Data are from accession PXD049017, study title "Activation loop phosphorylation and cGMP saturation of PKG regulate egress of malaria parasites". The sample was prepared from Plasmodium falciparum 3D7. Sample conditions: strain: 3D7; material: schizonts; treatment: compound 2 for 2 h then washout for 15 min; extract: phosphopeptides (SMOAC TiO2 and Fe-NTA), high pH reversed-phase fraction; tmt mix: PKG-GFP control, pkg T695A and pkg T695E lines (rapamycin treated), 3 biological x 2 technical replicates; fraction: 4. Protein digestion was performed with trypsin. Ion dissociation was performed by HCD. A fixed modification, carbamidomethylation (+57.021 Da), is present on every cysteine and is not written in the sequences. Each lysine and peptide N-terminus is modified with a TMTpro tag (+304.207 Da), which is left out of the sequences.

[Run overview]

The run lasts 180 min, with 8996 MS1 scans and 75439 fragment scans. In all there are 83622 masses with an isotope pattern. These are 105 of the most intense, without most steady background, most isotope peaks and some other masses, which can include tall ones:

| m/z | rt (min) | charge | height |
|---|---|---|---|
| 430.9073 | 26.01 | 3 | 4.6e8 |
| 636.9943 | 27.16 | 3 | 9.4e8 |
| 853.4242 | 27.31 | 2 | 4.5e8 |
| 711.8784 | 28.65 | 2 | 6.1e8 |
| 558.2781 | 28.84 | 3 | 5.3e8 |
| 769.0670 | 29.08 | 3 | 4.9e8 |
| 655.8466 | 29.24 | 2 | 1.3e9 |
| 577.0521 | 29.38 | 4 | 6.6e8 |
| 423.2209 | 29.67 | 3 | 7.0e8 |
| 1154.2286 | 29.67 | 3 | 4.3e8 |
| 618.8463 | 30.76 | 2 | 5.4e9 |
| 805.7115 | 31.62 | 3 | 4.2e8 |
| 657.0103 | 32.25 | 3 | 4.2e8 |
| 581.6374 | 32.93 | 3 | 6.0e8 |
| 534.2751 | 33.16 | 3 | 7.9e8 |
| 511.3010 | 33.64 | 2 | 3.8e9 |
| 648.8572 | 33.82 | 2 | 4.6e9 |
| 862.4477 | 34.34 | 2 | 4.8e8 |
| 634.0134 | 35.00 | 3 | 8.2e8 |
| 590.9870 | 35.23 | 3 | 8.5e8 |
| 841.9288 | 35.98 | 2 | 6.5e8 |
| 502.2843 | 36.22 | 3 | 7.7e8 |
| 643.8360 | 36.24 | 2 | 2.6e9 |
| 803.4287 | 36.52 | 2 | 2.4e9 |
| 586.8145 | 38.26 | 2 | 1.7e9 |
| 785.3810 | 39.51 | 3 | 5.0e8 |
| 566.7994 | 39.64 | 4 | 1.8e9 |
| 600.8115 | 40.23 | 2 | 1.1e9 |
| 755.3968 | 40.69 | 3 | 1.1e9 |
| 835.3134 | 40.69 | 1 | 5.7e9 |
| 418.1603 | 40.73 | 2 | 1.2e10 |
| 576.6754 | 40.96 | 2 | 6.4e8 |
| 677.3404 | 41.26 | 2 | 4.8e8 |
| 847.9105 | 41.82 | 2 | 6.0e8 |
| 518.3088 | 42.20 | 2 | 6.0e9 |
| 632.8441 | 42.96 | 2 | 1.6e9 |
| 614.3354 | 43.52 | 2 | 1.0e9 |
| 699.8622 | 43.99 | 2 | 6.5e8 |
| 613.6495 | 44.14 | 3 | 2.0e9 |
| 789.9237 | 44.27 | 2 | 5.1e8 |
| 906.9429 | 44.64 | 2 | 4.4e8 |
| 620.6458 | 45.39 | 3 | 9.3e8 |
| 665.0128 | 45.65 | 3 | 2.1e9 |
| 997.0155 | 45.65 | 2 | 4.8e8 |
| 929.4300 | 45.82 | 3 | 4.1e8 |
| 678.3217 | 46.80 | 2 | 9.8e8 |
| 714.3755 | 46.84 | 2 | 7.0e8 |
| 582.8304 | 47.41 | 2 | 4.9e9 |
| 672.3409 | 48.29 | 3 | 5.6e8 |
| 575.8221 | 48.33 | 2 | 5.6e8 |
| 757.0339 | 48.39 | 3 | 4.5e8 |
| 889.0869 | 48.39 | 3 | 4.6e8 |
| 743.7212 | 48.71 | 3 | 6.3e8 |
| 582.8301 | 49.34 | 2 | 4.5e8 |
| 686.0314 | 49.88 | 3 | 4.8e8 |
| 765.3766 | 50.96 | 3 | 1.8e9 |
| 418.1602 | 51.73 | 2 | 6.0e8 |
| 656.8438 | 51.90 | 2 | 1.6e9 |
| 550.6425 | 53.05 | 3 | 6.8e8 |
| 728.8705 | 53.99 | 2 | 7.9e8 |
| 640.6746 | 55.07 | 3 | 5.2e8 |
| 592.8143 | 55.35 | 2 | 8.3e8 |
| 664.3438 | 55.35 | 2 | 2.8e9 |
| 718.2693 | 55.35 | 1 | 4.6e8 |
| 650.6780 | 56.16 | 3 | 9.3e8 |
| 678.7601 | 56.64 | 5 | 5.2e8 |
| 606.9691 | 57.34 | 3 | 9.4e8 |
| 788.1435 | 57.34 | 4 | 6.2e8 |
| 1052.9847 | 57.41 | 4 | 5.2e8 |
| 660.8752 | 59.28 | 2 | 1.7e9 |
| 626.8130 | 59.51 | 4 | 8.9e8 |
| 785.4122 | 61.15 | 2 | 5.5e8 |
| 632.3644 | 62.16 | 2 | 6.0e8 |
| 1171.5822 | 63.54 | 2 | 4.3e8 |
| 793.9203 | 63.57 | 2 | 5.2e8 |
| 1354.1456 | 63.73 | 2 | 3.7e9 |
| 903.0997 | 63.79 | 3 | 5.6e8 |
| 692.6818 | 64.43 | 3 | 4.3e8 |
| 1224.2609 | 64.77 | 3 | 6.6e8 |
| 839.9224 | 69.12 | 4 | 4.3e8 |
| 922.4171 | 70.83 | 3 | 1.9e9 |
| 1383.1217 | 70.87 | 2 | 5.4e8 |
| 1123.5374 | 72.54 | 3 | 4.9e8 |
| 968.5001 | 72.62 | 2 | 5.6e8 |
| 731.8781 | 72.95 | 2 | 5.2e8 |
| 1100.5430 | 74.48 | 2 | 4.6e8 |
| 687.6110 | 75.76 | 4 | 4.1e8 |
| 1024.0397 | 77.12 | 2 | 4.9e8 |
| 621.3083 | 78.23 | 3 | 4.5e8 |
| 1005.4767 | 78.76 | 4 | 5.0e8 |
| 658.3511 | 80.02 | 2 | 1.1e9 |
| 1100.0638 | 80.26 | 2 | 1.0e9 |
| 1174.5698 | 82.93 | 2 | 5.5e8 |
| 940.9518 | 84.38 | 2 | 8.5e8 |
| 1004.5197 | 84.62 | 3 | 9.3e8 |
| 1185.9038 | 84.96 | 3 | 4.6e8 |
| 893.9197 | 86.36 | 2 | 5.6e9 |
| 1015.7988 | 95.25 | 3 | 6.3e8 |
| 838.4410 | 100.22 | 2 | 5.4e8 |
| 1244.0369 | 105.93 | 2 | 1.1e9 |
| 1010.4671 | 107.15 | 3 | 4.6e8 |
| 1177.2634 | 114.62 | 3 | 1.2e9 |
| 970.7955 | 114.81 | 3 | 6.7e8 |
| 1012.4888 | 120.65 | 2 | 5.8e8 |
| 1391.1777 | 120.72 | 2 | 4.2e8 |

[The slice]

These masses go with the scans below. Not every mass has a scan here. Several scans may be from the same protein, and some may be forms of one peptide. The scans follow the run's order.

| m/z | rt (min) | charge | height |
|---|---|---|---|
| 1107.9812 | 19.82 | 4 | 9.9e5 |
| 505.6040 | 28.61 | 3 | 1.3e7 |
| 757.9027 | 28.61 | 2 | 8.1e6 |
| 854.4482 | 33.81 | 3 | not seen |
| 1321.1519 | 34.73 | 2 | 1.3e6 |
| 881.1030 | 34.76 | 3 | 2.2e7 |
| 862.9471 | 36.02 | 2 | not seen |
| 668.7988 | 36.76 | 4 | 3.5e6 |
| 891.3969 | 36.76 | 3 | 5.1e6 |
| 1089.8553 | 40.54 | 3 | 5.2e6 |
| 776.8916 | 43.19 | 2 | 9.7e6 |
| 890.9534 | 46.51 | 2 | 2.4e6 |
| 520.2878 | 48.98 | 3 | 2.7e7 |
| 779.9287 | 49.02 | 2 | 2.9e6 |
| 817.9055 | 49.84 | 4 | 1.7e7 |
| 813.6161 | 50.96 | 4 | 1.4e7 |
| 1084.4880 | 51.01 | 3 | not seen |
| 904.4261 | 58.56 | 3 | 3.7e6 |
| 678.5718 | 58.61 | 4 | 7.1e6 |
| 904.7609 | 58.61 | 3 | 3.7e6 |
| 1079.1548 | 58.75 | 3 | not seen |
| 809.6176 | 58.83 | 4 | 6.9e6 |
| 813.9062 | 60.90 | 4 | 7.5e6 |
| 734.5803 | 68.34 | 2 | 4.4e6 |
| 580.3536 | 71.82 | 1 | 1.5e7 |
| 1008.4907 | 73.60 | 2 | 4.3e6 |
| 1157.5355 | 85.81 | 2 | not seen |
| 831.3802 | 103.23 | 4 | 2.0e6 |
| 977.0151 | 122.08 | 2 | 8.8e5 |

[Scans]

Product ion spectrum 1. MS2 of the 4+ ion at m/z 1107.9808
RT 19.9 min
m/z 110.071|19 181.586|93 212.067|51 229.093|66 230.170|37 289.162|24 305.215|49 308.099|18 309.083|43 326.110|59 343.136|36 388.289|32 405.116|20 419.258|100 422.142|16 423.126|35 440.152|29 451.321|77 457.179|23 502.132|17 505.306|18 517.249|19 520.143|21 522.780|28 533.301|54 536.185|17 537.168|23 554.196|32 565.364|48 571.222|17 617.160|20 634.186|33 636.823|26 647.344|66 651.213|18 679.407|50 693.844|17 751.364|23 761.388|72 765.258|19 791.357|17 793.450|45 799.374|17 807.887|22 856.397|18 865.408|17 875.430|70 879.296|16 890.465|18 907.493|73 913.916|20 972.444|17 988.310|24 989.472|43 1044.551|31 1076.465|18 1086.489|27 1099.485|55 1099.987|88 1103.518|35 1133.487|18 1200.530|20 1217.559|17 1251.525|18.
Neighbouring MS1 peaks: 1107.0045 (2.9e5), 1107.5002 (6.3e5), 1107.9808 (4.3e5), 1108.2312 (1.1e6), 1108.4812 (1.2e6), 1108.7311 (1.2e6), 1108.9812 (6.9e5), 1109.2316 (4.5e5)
Candidates, best first: no confident match

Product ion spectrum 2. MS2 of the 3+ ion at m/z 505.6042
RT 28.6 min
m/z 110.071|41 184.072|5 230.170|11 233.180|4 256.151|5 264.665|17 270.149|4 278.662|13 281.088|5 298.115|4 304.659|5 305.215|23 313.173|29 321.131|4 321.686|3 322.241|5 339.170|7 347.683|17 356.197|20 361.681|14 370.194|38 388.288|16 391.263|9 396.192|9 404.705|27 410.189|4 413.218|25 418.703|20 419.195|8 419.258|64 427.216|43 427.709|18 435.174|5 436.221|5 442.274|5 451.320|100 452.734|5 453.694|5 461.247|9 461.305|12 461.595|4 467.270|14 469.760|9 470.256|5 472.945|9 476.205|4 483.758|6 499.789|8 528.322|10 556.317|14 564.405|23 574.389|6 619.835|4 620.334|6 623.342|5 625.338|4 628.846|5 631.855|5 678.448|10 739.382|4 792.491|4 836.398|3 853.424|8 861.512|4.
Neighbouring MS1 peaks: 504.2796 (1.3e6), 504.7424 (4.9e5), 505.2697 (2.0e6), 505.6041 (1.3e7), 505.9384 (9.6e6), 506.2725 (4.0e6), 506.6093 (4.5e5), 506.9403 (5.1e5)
Candidates, best first:
* NHS[Phospho]NNIK (0.98)
Source protein: Protein transport protein SEC16, putative (PF3D7_1119900, Q8IIG8)
Matched peaks: 110.071 H immonium | 270.149 b2-NH3++ | 278.662 b2++ | 305.215 tag ion | 313.173 b3-H3PO4++ | 370.194 b4-H3PO4++ | 391.263 a1 | 419.258 b1 | 427.216 b5-H3PO4++ | 451.320 y1 | 472.945 p-H3PO4+++ | 476.205 b5++ | 483.758 b6-H3PO4++ | 499.789 y6-H3PO4++ | 528.322 a2 | 556.317 b2 | 564.405 y2 | 625.338 b3-H3PO4 | 678.448 y3 | 739.382 b4-H3PO4 | 792.491 y4 | 853.424 b5-H3PO4 | 861.512 y5-H3PO4

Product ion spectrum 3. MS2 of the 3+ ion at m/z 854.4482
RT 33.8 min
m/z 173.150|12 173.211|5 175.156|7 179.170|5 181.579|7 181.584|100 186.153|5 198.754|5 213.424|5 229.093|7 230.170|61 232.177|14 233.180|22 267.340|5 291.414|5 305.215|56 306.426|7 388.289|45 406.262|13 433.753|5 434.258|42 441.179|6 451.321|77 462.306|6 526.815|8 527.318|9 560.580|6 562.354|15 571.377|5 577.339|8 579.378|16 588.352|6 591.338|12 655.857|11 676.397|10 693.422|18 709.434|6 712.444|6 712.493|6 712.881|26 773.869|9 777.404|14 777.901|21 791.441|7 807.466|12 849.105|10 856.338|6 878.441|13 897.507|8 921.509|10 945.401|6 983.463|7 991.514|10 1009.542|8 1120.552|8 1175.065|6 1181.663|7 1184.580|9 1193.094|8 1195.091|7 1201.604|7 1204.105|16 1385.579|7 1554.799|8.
Candidates, best first:
* EKGEEENESNNNQK (0.99)
Source protein: Protein transport protein SEC16, putative (PF3D7_1119900, Q8IIG8)
Matched peaks: 305.215 tag ion | 406.262 a1 | 434.258 b1 | 451.321 y1 | 526.815 b4++ | 527.318 b4++ isotope | 562.354 y2-NH3 | 579.378 y2 | 591.338 b5++ | 655.857 b6++ | 676.397 y3-NH3 | 693.422 y3 | 712.881 b7++ | 777.404 b8++ | 777.901 b8++ isotope | 807.466 y4 | 921.509 y5 | 983.463 b12-NH3++ | 991.514 y6-NH3 | 1120.552 y7-NH3 | 1181.663 b5

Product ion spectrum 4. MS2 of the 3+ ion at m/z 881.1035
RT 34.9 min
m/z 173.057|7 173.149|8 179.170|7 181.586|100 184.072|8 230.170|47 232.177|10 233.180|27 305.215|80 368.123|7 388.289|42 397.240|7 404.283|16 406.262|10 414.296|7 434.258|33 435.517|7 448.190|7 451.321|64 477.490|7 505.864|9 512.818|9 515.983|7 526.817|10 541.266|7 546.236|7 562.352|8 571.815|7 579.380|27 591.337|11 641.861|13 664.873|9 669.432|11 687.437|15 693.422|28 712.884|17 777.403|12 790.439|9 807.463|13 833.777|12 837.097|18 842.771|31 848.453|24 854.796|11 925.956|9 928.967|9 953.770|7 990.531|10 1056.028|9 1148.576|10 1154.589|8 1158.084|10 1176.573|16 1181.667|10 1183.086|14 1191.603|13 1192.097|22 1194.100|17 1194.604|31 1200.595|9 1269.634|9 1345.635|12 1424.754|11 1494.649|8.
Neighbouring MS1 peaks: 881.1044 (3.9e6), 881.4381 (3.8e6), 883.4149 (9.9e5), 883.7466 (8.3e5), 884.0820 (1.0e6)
Against scan 3, the neutral mass is about 79.97 Da heavier. Shared peaks include that scan's b5, b5++, b7++, b8++, y1, y2, y3 and y4.
Candidates, best first:
* EKGEEENES[Phospho]NNNQK (0.99)
Source protein: Protein transport protein SEC16, putative (PF3D7_1119900, Q8IIG8)
Matched peaks: 305.215 tag ion | 406.262 a1 | 434.258 b1 | 451.321 y1 | 526.817 b4++ | 562.352 y2-NH3 | 579.380 y2 | 591.337 b5++ | 693.422 y3 | 712.884 b7++ | 777.403 b8++ | 790.439 y4-NH3 | 807.463 y4 | 848.453 p-H3PO4+++ | 925.956 b11-H3PO4++ | 990.531 y6-H3PO4 | 1181.667 b5 | 1424.754 b7

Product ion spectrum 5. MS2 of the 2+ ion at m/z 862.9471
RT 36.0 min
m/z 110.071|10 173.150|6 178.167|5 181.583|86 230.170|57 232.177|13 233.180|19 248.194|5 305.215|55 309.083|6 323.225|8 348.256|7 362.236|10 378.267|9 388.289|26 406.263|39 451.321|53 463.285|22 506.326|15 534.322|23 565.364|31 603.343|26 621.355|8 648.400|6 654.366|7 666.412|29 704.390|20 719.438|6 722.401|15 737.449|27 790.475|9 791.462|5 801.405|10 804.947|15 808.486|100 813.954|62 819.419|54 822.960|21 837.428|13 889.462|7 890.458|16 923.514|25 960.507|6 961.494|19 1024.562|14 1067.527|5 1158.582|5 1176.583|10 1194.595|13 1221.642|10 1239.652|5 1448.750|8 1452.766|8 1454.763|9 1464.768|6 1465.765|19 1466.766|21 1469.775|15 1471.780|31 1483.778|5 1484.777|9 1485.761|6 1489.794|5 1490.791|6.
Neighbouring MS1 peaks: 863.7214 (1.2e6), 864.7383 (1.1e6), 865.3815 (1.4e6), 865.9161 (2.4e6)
Candidates, best first: none found

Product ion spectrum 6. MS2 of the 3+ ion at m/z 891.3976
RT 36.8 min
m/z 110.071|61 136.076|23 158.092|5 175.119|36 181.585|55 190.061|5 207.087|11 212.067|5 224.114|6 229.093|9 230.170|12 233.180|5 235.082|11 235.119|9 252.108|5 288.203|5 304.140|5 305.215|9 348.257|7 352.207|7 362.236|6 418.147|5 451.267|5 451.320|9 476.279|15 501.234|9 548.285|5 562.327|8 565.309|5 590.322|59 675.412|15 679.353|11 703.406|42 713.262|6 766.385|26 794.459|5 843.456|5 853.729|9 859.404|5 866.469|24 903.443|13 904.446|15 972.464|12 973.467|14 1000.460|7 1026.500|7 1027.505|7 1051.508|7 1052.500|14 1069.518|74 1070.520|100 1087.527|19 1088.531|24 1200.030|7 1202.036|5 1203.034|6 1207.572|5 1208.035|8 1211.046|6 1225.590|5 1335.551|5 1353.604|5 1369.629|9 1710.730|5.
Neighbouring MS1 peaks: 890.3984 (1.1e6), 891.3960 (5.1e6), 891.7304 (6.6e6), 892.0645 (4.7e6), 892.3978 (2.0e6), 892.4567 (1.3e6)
Candidates, best first:
* GNNIYCNNNHPS[Phospho]HSNNYIR (0.99)
Source protein: Protein transport protein SEC16, putative (PF3D7_1119900, Q8IIG8)
Matched peaks: 110.071 H immonium | 136.076 Y immonium | 158.092 y1-NH3 | 175.119 y1 | 224.114 internal NH-CO | 229.093 internal NN | 235.119 internal HP | 252.108 internal NH | 288.203 y2 | 305.215 tag ion | 362.236 b1 | 451.267 y3 | 476.279 b2 | 548.285 y4-NH3 | 562.327 a3 | 565.309 y4 | 590.322 b3 | 675.412 a4 | 679.353 y5 | 703.406 b4 | 766.385 y6 | 866.469 b5 | 903.443 y7 | 904.446 y7 isotope | 972.464 y8-H3PO4 | 973.467 y8-H3PO4 isotope | 1026.500 b6 | 1027.505 b6 isotope | 1069.518 y9-H3PO4

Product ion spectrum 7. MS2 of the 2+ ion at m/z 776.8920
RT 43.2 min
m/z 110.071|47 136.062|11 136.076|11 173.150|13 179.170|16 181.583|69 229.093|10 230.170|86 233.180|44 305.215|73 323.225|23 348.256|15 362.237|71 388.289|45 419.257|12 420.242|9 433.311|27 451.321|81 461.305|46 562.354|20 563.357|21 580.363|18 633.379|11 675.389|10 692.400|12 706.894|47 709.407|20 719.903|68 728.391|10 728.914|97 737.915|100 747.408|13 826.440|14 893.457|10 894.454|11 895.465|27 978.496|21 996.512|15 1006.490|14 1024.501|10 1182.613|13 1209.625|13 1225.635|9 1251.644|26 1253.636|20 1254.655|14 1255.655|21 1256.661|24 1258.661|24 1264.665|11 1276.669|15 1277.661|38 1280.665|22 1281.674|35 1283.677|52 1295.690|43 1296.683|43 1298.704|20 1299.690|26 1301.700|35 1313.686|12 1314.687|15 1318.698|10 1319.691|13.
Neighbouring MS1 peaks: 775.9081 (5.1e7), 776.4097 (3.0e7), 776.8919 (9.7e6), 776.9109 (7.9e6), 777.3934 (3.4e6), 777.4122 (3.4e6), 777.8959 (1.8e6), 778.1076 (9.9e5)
Candidates, best first:
* GVTS[Phospho]DEEK (0.80)
Source protein: Protein transport protein SEC16, putative (PF3D7_1119900, Q8IIG8), if the peptide is right
Matched peaks: 305.215 tag ion | 362.237 b1 | 433.311 a2 | 451.321 y1 | 461.305 b2 | 562.354 b3 | 580.363 y2 | 709.407 y3 | 893.457 y5-H3PO4 | 894.454 y5-H3PO4 isotope

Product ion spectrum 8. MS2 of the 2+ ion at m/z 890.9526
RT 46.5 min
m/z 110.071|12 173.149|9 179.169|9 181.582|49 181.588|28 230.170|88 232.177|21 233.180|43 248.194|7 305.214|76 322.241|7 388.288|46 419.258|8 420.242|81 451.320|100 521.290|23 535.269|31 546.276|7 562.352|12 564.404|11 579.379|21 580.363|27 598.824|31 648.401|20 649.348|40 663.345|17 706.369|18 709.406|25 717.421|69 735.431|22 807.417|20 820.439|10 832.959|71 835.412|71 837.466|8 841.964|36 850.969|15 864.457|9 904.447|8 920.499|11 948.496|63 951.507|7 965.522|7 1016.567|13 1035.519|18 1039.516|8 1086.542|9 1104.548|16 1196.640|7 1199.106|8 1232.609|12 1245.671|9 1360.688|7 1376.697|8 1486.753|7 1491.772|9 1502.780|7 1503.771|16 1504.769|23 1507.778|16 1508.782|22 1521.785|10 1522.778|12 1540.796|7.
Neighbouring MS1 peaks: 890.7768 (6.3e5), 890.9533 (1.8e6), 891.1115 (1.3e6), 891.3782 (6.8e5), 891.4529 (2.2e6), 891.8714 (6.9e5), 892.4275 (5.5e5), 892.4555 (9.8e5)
Candidates, best first:
* DTQGELSS[Phospho]QK (0.98)
Source protein: Protein transport protein SEC16, putative (PF3D7_1119900, Q8IIG8)
Matched peaks: 305.214 tag ion | 420.242 b1 | 451.320 y1 | 521.290 b2 | 562.352 y2-NH3 | 579.379 y2 | 648.401 y3-H3PO4 | 649.348 b3 | 706.369 b4 | 735.431 y4-H3PO4 | 807.417 a5 | 835.412 b5 | 841.964 p-H3PO4++ | 920.499 a6 | 948.496 b6 | 1035.519 b7 | 1104.548 b8-H3PO4 | 1232.609 b9-H3PO4

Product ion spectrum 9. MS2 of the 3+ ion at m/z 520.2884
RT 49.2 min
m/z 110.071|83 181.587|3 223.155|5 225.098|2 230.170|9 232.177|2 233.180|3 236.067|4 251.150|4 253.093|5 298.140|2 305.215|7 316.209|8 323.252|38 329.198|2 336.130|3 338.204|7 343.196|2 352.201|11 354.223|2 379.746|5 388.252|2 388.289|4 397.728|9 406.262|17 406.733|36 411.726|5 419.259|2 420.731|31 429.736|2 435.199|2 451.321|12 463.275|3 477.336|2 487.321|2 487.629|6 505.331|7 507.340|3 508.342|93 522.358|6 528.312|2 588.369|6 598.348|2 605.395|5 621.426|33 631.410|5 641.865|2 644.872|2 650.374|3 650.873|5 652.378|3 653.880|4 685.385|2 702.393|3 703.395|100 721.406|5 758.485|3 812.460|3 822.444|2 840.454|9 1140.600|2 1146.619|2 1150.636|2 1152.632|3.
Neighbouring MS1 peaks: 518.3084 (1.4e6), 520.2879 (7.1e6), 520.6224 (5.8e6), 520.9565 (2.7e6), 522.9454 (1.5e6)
Candidates, best first:
* TVT[Phospho]DHLGK (0.99)
Source protein: Protein transport protein SEC16, putative (PF3D7_1119900, Q8IIG8)
Matched peaks: 110.071 H immonium | 223.155 internal HL-CO | 225.098 internal DH-CO | 251.150 internal HL | 253.093 internal DH | 305.215 tag ion | 379.746 y4++ | 406.262 b1 | 420.731 b5-H3PO4++ | 451.321 y1 | 477.336 a2 | 487.321 b2-H2O | 487.629 p-H3PO4+++ | 505.331 b2 | 508.342 y2 | 528.312 y7-H3PO4++ | 588.369 b3-H3PO4 | 621.426 y3 | 703.395 b4-H3PO4 | 758.485 y4 | 840.454 b5-H3PO4

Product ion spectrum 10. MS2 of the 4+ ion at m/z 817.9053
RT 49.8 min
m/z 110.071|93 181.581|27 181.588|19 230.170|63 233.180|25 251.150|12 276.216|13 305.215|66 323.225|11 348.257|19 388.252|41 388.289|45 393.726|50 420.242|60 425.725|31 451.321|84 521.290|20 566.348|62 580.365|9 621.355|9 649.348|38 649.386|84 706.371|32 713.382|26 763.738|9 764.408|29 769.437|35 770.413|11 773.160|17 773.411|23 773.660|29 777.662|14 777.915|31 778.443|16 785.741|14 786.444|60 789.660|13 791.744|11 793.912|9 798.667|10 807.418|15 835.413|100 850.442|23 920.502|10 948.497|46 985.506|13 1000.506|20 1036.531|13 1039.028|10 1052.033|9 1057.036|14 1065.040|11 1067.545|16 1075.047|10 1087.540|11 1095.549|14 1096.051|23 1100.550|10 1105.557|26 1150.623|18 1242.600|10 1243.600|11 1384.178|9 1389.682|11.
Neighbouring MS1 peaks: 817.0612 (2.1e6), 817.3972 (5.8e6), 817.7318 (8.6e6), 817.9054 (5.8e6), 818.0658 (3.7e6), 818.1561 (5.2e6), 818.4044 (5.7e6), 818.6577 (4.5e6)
Against scan 8, this peptide measures about 1487.70 Da heavier. Recurring here: scan 8's b1, b2, b3, b4, b5, b6 and y1.
Candidates, best first:
* DTQGELSS[Phospho]QKGNEENIHM[Oxidation]DK (0.70)
* DTQGELS[Phospho]SQKGNEENIHM[Oxidation]DK (0.30)
The site of the modification is ambiguous.
Source protein: Protein transport protein SEC16, putative (PF3D7_1119900, Q8IIG8)
Matched peaks, assuming the first: 110.071 H immonium | 305.215 tag ion | 393.726 y4-CH4SO++ | 420.242 b1 | 425.725 y4++ | 451.321 y1 | 521.290 b2 | 566.348 y2 | 621.355 a3 | 649.348 b3 | 649.386 y3-CH4SO | 706.371 b4 | 713.382 y3 | 786.444 y4-CH4SO | 807.418 a5 | 835.413 b5 | 850.442 y4 | 920.502 a6 | 948.497 b6

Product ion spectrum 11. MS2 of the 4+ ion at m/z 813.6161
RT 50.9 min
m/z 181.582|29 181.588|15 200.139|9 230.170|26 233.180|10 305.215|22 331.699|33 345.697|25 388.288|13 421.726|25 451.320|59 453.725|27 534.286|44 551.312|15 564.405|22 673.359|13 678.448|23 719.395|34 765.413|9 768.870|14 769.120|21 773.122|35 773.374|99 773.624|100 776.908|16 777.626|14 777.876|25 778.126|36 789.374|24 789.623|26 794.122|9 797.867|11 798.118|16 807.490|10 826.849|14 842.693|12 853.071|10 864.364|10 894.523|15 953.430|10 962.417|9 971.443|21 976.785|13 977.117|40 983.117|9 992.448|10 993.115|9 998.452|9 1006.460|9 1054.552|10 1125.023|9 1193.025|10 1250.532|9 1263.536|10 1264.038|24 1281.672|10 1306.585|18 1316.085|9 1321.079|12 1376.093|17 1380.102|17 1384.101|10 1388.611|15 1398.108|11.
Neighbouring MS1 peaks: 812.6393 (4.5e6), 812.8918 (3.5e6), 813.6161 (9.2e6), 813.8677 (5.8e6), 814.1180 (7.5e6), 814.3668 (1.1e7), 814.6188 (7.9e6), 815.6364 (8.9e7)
Candidates, best first:
* NDRM[Oxidation]S[Phospho]CEYNEDRNICSENLK (0.98)
Source protein: Protein transport protein SEC16, putative (PF3D7_1119900, Q8IIG8)
Matched peaks: 305.215 tag ion | 345.697 b3++ | 451.320 y1 | 453.725 b5-H3PO4++ | 534.286 b2 | 564.405 y2 | 673.359 b3-NH3 | 678.448 y3 | 719.395 y9++ | 776.908 y10++ | 807.490 y4 | 894.523 y5 | 1054.552 y6 | 1281.672 y8

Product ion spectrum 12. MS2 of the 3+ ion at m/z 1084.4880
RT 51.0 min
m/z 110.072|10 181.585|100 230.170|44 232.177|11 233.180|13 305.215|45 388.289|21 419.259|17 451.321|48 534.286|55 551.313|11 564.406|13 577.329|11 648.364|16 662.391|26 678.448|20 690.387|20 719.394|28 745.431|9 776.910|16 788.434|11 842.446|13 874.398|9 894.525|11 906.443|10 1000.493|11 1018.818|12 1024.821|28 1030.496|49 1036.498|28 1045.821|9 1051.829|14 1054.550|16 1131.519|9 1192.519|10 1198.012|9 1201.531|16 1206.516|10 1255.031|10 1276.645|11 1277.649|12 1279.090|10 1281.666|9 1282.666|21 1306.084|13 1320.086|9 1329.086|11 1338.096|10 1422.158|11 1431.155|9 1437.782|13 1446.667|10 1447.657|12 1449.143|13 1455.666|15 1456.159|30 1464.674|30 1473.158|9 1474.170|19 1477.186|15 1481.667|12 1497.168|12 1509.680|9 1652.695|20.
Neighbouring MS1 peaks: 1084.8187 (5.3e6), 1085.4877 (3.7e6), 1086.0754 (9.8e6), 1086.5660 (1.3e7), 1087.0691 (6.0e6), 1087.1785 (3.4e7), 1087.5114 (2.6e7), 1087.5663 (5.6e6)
Same neutral mass as scan 11, at another charge and at about the same time. Recurring here: scan 11's b2, y1, y2, y3, y5, y6, y9++ and y10++.
Candidates, best first:
* NDRM[Oxidation]S[Phospho]CEYNEDRNICSENLK (0.90)
* NDRM[Oxidation]SCEY[Phospho]NEDRNICSENLK (0.05)
The site of the modification is ambiguous.
Source protein: Protein transport protein SEC16, putative (PF3D7_1119900, Q8IIG8)
Matched peaks, assuming the first: 305.215 tag ion | 419.259 b1 | 451.321 y1 | 534.286 b2 | 564.406 y2 | 662.391 a3 | 678.448 y3 | 690.387 b3 | 719.394 y9++ | 776.910 y10++ | 894.525 y5 | 906.443 b5-H3PO4 | 1051.829 p-H3PO4+++ | 1054.550 y6 | 1437.782 y9

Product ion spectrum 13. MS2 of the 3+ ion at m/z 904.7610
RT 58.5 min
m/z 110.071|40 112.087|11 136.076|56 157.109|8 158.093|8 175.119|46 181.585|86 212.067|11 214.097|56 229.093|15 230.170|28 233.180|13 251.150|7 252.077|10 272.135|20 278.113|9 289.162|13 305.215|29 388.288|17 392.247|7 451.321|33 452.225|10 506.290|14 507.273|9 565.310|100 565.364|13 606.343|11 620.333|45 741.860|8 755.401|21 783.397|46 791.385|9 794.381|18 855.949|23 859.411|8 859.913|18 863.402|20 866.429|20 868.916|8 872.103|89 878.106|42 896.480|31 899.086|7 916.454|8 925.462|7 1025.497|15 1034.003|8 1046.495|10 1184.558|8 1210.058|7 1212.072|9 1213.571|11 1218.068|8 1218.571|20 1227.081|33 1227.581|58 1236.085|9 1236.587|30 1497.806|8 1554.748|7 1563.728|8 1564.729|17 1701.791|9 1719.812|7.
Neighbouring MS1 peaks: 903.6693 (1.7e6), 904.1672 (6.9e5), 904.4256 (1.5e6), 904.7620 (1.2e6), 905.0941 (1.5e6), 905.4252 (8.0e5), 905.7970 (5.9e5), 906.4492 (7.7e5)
Candidates, best first:
* SNNYIHGNNYIRS[Phospho]NDLYNR via the M+1 peak (0.99)
Source protein: Protein transport protein SEC16, putative (PF3D7_1119900, Q8IIG8)
Matched peaks: 110.071 H immonium | 112.087 R-NH3 immonium | 136.076 Y immonium | 157.109 y1-H2O | 158.093 y1-NH3 | 175.119 y1 | 272.135 y2-NH3 | 289.162 y2 | 305.215 tag ion | 392.247 b1 | 452.225 y3 | 506.290 b2 | 565.310 y4 | 620.333 b3 | 755.401 a4 | 783.397 b4 | 794.381 y6 | 859.411 y14-H3PO4++ | 859.913 y14-H3PO4++ isotope | 863.402 y7-H3PO4 | 896.480 b5

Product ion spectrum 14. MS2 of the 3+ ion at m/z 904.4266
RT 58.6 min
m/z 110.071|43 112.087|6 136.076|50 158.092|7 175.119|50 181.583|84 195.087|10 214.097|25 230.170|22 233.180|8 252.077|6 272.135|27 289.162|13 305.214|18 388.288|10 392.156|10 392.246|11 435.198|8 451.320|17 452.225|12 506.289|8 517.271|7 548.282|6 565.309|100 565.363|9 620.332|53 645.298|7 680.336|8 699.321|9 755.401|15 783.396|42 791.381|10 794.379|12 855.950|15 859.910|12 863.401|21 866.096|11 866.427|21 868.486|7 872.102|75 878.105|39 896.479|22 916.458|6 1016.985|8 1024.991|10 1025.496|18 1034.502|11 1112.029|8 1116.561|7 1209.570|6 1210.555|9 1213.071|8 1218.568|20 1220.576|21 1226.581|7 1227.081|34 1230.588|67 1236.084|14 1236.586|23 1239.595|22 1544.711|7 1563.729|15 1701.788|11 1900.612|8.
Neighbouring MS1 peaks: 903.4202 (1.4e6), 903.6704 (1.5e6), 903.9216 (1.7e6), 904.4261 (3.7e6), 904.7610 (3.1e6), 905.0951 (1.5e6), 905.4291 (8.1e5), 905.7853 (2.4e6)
Candidates, best first:
* SNNYIHGNNYIRS[Phospho]NDLYNR (0.99)
Source protein: Protein transport protein SEC16, putative (PF3D7_1119900, Q8IIG8)
Matched peaks: 110.071 H immonium | 112.087 R-NH3 immonium | 136.076 Y immonium | 158.092 y1-NH3 | 175.119 y1 | 272.135 y2-NH3 | 289.162 y2 | 305.214 tag ion | 392.156 internal NNY | 392.246 b1 | 435.198 y3-NH3 | 452.225 y3 | 506.289 b2 | 517.271 b6++ | 548.282 y4-NH3 | 565.309 y4 | 620.332 b3 | 680.336 y5 | 755.401 a4 | 783.396 b4 | 794.379 y6 | 863.401 y7-H3PO4 | 868.486 a5 | 896.479 b5 | 1024.991 b15-H3PO4++ | 1025.496 b15-H3PO4++ isotope

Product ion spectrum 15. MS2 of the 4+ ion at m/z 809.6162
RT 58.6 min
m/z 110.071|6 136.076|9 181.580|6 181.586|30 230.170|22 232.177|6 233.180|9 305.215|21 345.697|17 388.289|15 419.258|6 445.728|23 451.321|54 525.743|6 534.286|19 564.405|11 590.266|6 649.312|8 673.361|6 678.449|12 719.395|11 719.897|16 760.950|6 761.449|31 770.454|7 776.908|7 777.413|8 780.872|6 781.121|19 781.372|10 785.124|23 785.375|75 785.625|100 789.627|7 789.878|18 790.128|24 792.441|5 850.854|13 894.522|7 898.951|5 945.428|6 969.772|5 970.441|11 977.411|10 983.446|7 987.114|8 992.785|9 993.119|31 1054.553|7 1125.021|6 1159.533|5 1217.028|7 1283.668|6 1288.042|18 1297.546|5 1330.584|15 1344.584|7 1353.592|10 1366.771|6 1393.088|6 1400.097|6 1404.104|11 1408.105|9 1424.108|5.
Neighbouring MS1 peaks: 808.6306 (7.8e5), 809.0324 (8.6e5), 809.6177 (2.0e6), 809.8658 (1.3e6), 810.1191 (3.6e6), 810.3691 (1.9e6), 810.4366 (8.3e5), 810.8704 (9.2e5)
Relative to scan 11, the neutral mass is about 16.00 Da lighter. Recurring here: scan 11's b3++, y1, y2, y3, y5, y6, y9++ and y10++.
Candidates, best first:
* NDRMS[Phospho]CEYNEDRNICSENLK (0.99)
Source protein: Protein transport protein SEC16, putative (PF3D7_1119900, Q8IIG8)
Matched peaks: 136.076 Y immonium | 305.215 tag ion | 345.697 b3++ | 419.258 b1 | 445.728 b5-H3PO4++ | 451.321 y1 | 525.743 b6-H3PO4++ | 534.286 b2 | 564.405 y2 | 590.266 b7-H3PO4++ | 673.361 b3-NH3 | 678.449 y3 | 719.395 y9++ | 719.897 y9++ isotope | 776.908 y10++ | 777.413 y10++ isotope | 785.124 p-H3PO4++++ | 785.375 p-H3PO4++++ isotope | 785.625 p-H3PO4++++ 2nd isotope | 850.854 b11-H3PO4++ | 894.522 y5 | 1054.553 y6 | 1400.097 y19-H2O++

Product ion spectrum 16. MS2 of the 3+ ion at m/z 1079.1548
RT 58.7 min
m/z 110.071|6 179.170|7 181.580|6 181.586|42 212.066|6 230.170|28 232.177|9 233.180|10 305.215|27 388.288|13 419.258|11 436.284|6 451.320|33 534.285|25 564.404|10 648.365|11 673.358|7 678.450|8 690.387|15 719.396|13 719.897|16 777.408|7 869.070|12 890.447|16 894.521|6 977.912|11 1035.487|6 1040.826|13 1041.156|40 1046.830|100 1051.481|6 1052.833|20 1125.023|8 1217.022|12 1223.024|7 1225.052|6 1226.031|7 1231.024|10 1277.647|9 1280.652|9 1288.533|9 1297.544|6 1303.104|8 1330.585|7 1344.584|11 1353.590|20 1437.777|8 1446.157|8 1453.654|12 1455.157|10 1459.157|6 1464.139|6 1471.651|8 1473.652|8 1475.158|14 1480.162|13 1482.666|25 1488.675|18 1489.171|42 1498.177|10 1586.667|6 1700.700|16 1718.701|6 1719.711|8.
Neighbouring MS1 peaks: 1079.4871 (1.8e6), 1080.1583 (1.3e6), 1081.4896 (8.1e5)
Same neutral mass as scan 15, in a different charge state and at about the same time. Recurring here: scan 15's b1, b2, y1, y2, y3, y5 and y9++.
Candidates, best first:
* NDRMS[Phospho]CEYNEDRNICSENLK (0.85)
Source protein: Protein transport protein SEC16, putative (PF3D7_1119900, Q8IIG8)
Matched peaks: 305.215 tag ion | 419.258 b1 | 451.320 y1 | 534.285 b2 | 564.404 y2 | 673.358 b3-NH3 | 678.450 y3 | 690.387 b3 | 719.396 y9++ | 719.897 y9++ isotope | 890.447 b5-H3PO4 | 894.521 y5 | 1437.777 y9 | 1700.700 b11-H3PO4

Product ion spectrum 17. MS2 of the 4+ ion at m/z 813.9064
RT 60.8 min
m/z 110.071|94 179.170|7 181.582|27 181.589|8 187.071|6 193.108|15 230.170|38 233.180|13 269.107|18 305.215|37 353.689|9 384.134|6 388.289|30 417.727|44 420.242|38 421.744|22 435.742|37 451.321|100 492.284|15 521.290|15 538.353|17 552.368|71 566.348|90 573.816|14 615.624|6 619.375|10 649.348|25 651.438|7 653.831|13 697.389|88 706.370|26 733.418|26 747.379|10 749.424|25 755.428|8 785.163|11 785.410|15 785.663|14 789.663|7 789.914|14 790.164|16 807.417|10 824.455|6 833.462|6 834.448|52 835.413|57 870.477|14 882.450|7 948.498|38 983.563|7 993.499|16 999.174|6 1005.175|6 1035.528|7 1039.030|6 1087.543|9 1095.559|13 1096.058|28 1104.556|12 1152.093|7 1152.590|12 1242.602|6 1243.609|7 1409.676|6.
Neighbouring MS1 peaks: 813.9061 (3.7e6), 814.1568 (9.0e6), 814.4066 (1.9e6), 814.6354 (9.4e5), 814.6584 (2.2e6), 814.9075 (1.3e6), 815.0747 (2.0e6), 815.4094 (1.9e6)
Relative to scan 8, this peptide measures about 1471.71 Da heavier. The peaks in common include that scan's b1, b2, b3, b4, b5, b6, b7 and y1.
Candidates, best first:
* DTQGELSS[Phospho]QKGNEENIHMDK (0.90)
* DTQGELS[Phospho]SQKGNEENIHMDK (0.05)
The site of the modification is ambiguous.
Source protein: Protein transport protein SEC16, putative (PF3D7_1119900, Q8IIG8)
Matched peaks, assuming the first: 110.071 H immonium | 187.071 internal GE | 269.107 internal HM | 305.215 tag ion | 384.134 internal HMD | 417.727 y4++ | 420.242 b1 | 451.321 y1 | 521.290 b2 | 566.348 y2 | 649.348 b3 | 697.389 y3 | 706.370 b4 | 733.418 internal KGNE | 807.417 a5 | 834.448 y4 | 835.413 b5 | 948.498 b6 | 1035.528 b7 | 1104.556 b8-H3PO4

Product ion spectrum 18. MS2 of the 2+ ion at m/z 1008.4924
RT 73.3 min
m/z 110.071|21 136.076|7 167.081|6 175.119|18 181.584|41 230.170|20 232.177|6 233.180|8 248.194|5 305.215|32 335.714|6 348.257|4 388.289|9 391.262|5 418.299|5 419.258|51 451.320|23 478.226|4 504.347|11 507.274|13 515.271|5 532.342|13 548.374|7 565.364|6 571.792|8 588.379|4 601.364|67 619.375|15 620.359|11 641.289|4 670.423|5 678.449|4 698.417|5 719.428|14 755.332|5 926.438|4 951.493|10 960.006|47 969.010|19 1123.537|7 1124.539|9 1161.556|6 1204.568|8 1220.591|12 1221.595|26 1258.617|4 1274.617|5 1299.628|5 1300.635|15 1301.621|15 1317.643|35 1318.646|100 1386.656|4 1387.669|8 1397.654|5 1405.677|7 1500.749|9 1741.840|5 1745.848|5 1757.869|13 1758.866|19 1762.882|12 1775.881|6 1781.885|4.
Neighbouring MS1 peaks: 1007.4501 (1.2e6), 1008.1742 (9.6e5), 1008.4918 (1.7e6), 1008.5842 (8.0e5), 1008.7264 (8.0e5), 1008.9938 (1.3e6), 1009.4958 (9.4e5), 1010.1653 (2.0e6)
Candidates, best first:
* NIS[Phospho]PPPTGINYSSER (0.99)
Source protein: Protein transport protein SEC16, putative (PF3D7_1119900, Q8IIG8)
Matched peaks: 136.076 Y immonium | 175.119 y1 | 305.215 tag ion | 391.262 a1 | 419.258 b1 | 478.226 y4 | 504.347 a2 | 532.342 b2 | 601.364 b3-H3PO4 | 641.289 y5 | 698.417 b4-H3PO4 | 755.332 y6 | 1123.537 y10 | 1124.539 y10 isotope | 1220.591 y11 | 1299.628 y12-H2O | 1317.643 y12 | 1386.656 y13-H3PO4

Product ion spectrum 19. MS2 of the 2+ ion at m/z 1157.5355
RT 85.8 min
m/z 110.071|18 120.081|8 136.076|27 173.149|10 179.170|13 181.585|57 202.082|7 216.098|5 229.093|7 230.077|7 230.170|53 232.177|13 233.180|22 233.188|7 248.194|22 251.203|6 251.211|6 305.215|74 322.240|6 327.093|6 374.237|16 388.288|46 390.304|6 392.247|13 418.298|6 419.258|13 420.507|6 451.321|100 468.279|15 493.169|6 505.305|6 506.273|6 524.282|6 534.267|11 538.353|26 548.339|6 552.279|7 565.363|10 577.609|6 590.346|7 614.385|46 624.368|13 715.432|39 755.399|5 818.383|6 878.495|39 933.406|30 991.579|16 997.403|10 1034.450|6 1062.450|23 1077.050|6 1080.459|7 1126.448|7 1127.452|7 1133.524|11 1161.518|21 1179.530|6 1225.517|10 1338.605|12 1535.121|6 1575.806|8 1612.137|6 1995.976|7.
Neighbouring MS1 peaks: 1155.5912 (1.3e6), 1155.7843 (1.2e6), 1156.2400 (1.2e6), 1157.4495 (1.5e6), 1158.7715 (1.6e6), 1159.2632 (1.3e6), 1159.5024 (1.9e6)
Candidates, best first:
* SCM[Oxidation]S[Phospho]NDEVIYTYK (0.95)
Source protein: Protein transport protein SEC16, putative (PF3D7_1119900, Q8IIG8)
Matched peaks: 136.076 Y immonium | 305.215 tag ion | 392.247 b1 | 451.321 y1 | 524.282 a2 | 534.267 b2-H2O | 552.279 b2 | 614.385 y2 | 715.432 y3 | 878.495 y4 | 991.579 y5 | 997.403 b6-H3PO4 | 1126.448 b7-H3PO4 | 1127.452 b7-H3PO4 isotope | 1225.517 b8-H3PO4 | 1338.605 b9-H3PO4

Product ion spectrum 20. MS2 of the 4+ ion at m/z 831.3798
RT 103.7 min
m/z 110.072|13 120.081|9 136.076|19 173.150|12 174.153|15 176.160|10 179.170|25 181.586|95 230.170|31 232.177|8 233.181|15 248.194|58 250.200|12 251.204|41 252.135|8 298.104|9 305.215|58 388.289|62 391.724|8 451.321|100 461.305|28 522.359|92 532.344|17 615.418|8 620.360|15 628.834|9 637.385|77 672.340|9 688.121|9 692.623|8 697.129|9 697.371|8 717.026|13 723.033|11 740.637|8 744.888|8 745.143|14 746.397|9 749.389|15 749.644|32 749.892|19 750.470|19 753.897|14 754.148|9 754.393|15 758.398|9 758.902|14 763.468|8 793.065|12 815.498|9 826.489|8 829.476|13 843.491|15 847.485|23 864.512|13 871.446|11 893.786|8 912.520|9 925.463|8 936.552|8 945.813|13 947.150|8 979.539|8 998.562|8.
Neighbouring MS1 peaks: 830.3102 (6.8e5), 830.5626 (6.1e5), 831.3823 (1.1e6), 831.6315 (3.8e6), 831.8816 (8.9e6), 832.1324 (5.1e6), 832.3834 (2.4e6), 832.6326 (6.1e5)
Candidates, best first: no reliable match

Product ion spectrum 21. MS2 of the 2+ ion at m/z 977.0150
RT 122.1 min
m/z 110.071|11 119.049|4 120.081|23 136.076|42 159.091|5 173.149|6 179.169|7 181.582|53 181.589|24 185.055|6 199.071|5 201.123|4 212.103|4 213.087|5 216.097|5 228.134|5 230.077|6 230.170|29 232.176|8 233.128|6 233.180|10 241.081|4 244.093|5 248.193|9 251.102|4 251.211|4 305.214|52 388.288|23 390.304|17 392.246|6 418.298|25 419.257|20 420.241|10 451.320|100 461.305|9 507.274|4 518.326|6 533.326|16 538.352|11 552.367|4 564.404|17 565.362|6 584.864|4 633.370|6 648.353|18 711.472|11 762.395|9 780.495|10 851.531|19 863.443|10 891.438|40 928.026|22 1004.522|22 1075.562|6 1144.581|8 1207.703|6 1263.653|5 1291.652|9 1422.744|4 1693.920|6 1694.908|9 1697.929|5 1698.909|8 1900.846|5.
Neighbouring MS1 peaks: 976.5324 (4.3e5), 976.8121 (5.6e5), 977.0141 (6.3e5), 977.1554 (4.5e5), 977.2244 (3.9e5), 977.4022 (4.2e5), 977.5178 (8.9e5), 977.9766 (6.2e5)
Candidates, best first:
* IDDNEIAS[Phospho]FIK (0.99)
Source protein: Hemolysin III (PF3D7_1455400, Q8IKS4)
Matched peaks: 120.081 F immonium | 216.097 internal NE-CO | 230.077 internal DN | 244.093 internal NE | 305.214 tag ion | 390.304 a1 | 418.298 b1 | 451.320 y1 | 533.326 b2 | 564.404 y2 | 648.353 b3 | 711.472 y3 | 762.395 b4 | 780.495 y4-H3PO4 | 851.531 y5-H3PO4 | 863.443 a5 | 891.438 b5 | 928.026 p-H3PO4++ | 1004.522 b6 | 1075.562 b7 | 1144.581 b8-H3PO4 | 1207.703 y8-H3PO4 | 1291.652 b9-H3PO4

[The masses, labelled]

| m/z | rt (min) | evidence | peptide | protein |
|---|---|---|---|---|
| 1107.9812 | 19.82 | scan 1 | no label | - |
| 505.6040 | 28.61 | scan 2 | NHS[Phospho]NNIK | Protein transport protein SEC16, putative (Q8IIG8) |
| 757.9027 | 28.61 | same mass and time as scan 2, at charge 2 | NHS[Phospho]NNIK | Protein transport protein SEC16, putative (Q8IIG8) |
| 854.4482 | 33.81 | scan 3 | EKGEEENESNNNQK | Protein transport protein SEC16, putative (Q8IIG8) |
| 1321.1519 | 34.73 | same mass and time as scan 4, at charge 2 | EKGEEENES[Phospho]NNNQK | Protein transport protein SEC16, putative (Q8IIG8) |
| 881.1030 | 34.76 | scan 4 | EKGEEENES[Phospho]NNNQK | Protein transport protein SEC16, putative (Q8IIG8) |
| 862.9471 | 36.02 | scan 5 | no label | - |
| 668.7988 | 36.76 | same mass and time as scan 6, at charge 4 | GNNIYCNNNHPS[Phospho]HSNNYIR | Protein transport protein SEC16, putative (Q8IIG8) |
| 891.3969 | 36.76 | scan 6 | GNNIYCNNNHPS[Phospho]HSNNYIR | Protein transport protein SEC16, putative (Q8IIG8) |
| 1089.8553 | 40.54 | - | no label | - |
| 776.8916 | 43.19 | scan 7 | GVTS[Phospho]DEEK (uncertain) | Protein transport protein SEC16, putative (Q8IIG8), if the peptide is right |
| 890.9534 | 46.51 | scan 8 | DTQGELSS[Phospho]QK | Protein transport protein SEC16, putative (Q8IIG8) |
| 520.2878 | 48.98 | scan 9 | TVT[Phospho]DHLGK | Protein transport protein SEC16, putative (Q8IIG8) |
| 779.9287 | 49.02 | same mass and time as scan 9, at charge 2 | TVT[Phospho]DHLGK | Protein transport protein SEC16, putative (Q8IIG8) |
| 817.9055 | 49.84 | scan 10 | DTQGELSS[Phospho]QKGNEENIHM[Oxidation]DK (site uncertain) | Protein transport protein SEC16, putative (Q8IIG8) |
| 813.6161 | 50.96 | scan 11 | NDRM[Oxidation]S[Phospho]CEYNEDRNICSENLK | Protein transport protein SEC16, putative (Q8IIG8) |
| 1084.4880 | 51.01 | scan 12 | NDRM[Oxidation]S[Phospho]CEYNEDRNICSENLK (site uncertain) | Protein transport protein SEC16, putative (Q8IIG8) |
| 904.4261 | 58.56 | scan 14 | SNNYIHGNNYIRS[Phospho]NDLYNR | Protein transport protein SEC16, putative (Q8IIG8) |
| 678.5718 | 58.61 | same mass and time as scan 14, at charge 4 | SNNYIHGNNYIRS[Phospho]NDLYNR | Protein transport protein SEC16, putative (Q8IIG8) |
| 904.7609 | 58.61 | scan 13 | SNNYIHGNNYIRS[Phospho]NDLYNR via the M+1 peak | Protein transport protein SEC16, putative (Q8IIG8) |
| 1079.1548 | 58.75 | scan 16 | NDRMS[Phospho]CEYNEDRNICSENLK | Protein transport protein SEC16, putative (Q8IIG8) |
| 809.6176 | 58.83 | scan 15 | NDRMS[Phospho]CEYNEDRNICSENLK | Protein transport protein SEC16, putative (Q8IIG8) |
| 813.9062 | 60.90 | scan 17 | DTQGELSS[Phospho]QKGNEENIHMDK (site uncertain) | Protein transport protein SEC16, putative (Q8IIG8) |
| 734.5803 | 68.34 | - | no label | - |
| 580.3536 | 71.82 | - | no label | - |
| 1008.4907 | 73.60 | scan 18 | NIS[Phospho]PPPTGINYSSER | Protein transport protein SEC16, putative (Q8IIG8) |
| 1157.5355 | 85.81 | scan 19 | SCM[Oxidation]S[Phospho]NDEVIYTYK | Protein transport protein SEC16, putative (Q8IIG8) |
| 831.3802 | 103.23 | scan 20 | no label | - |
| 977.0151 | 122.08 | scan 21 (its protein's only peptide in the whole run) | IDDNEIAS[Phospho]FIK | Hemolysin III (Q8IKS4) (rests on one peptide) |

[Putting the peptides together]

- Scans 2, 3, 4, 6, 8, 9, 10, 11, 12, 13, 14, 15, 16, 17, 18 and 19: 10 peptides of Protein transport protein SEC16, putative (PF3D7_1119900, Q8IIG8). These scans cover residues 52-71, 392-405, 432-451, 1068-1086, 1093-1111, 1231-1243, 1267-1273, 1333-1340 and 1716-1730 of its 1749 residues. Scan 7 may belong here too.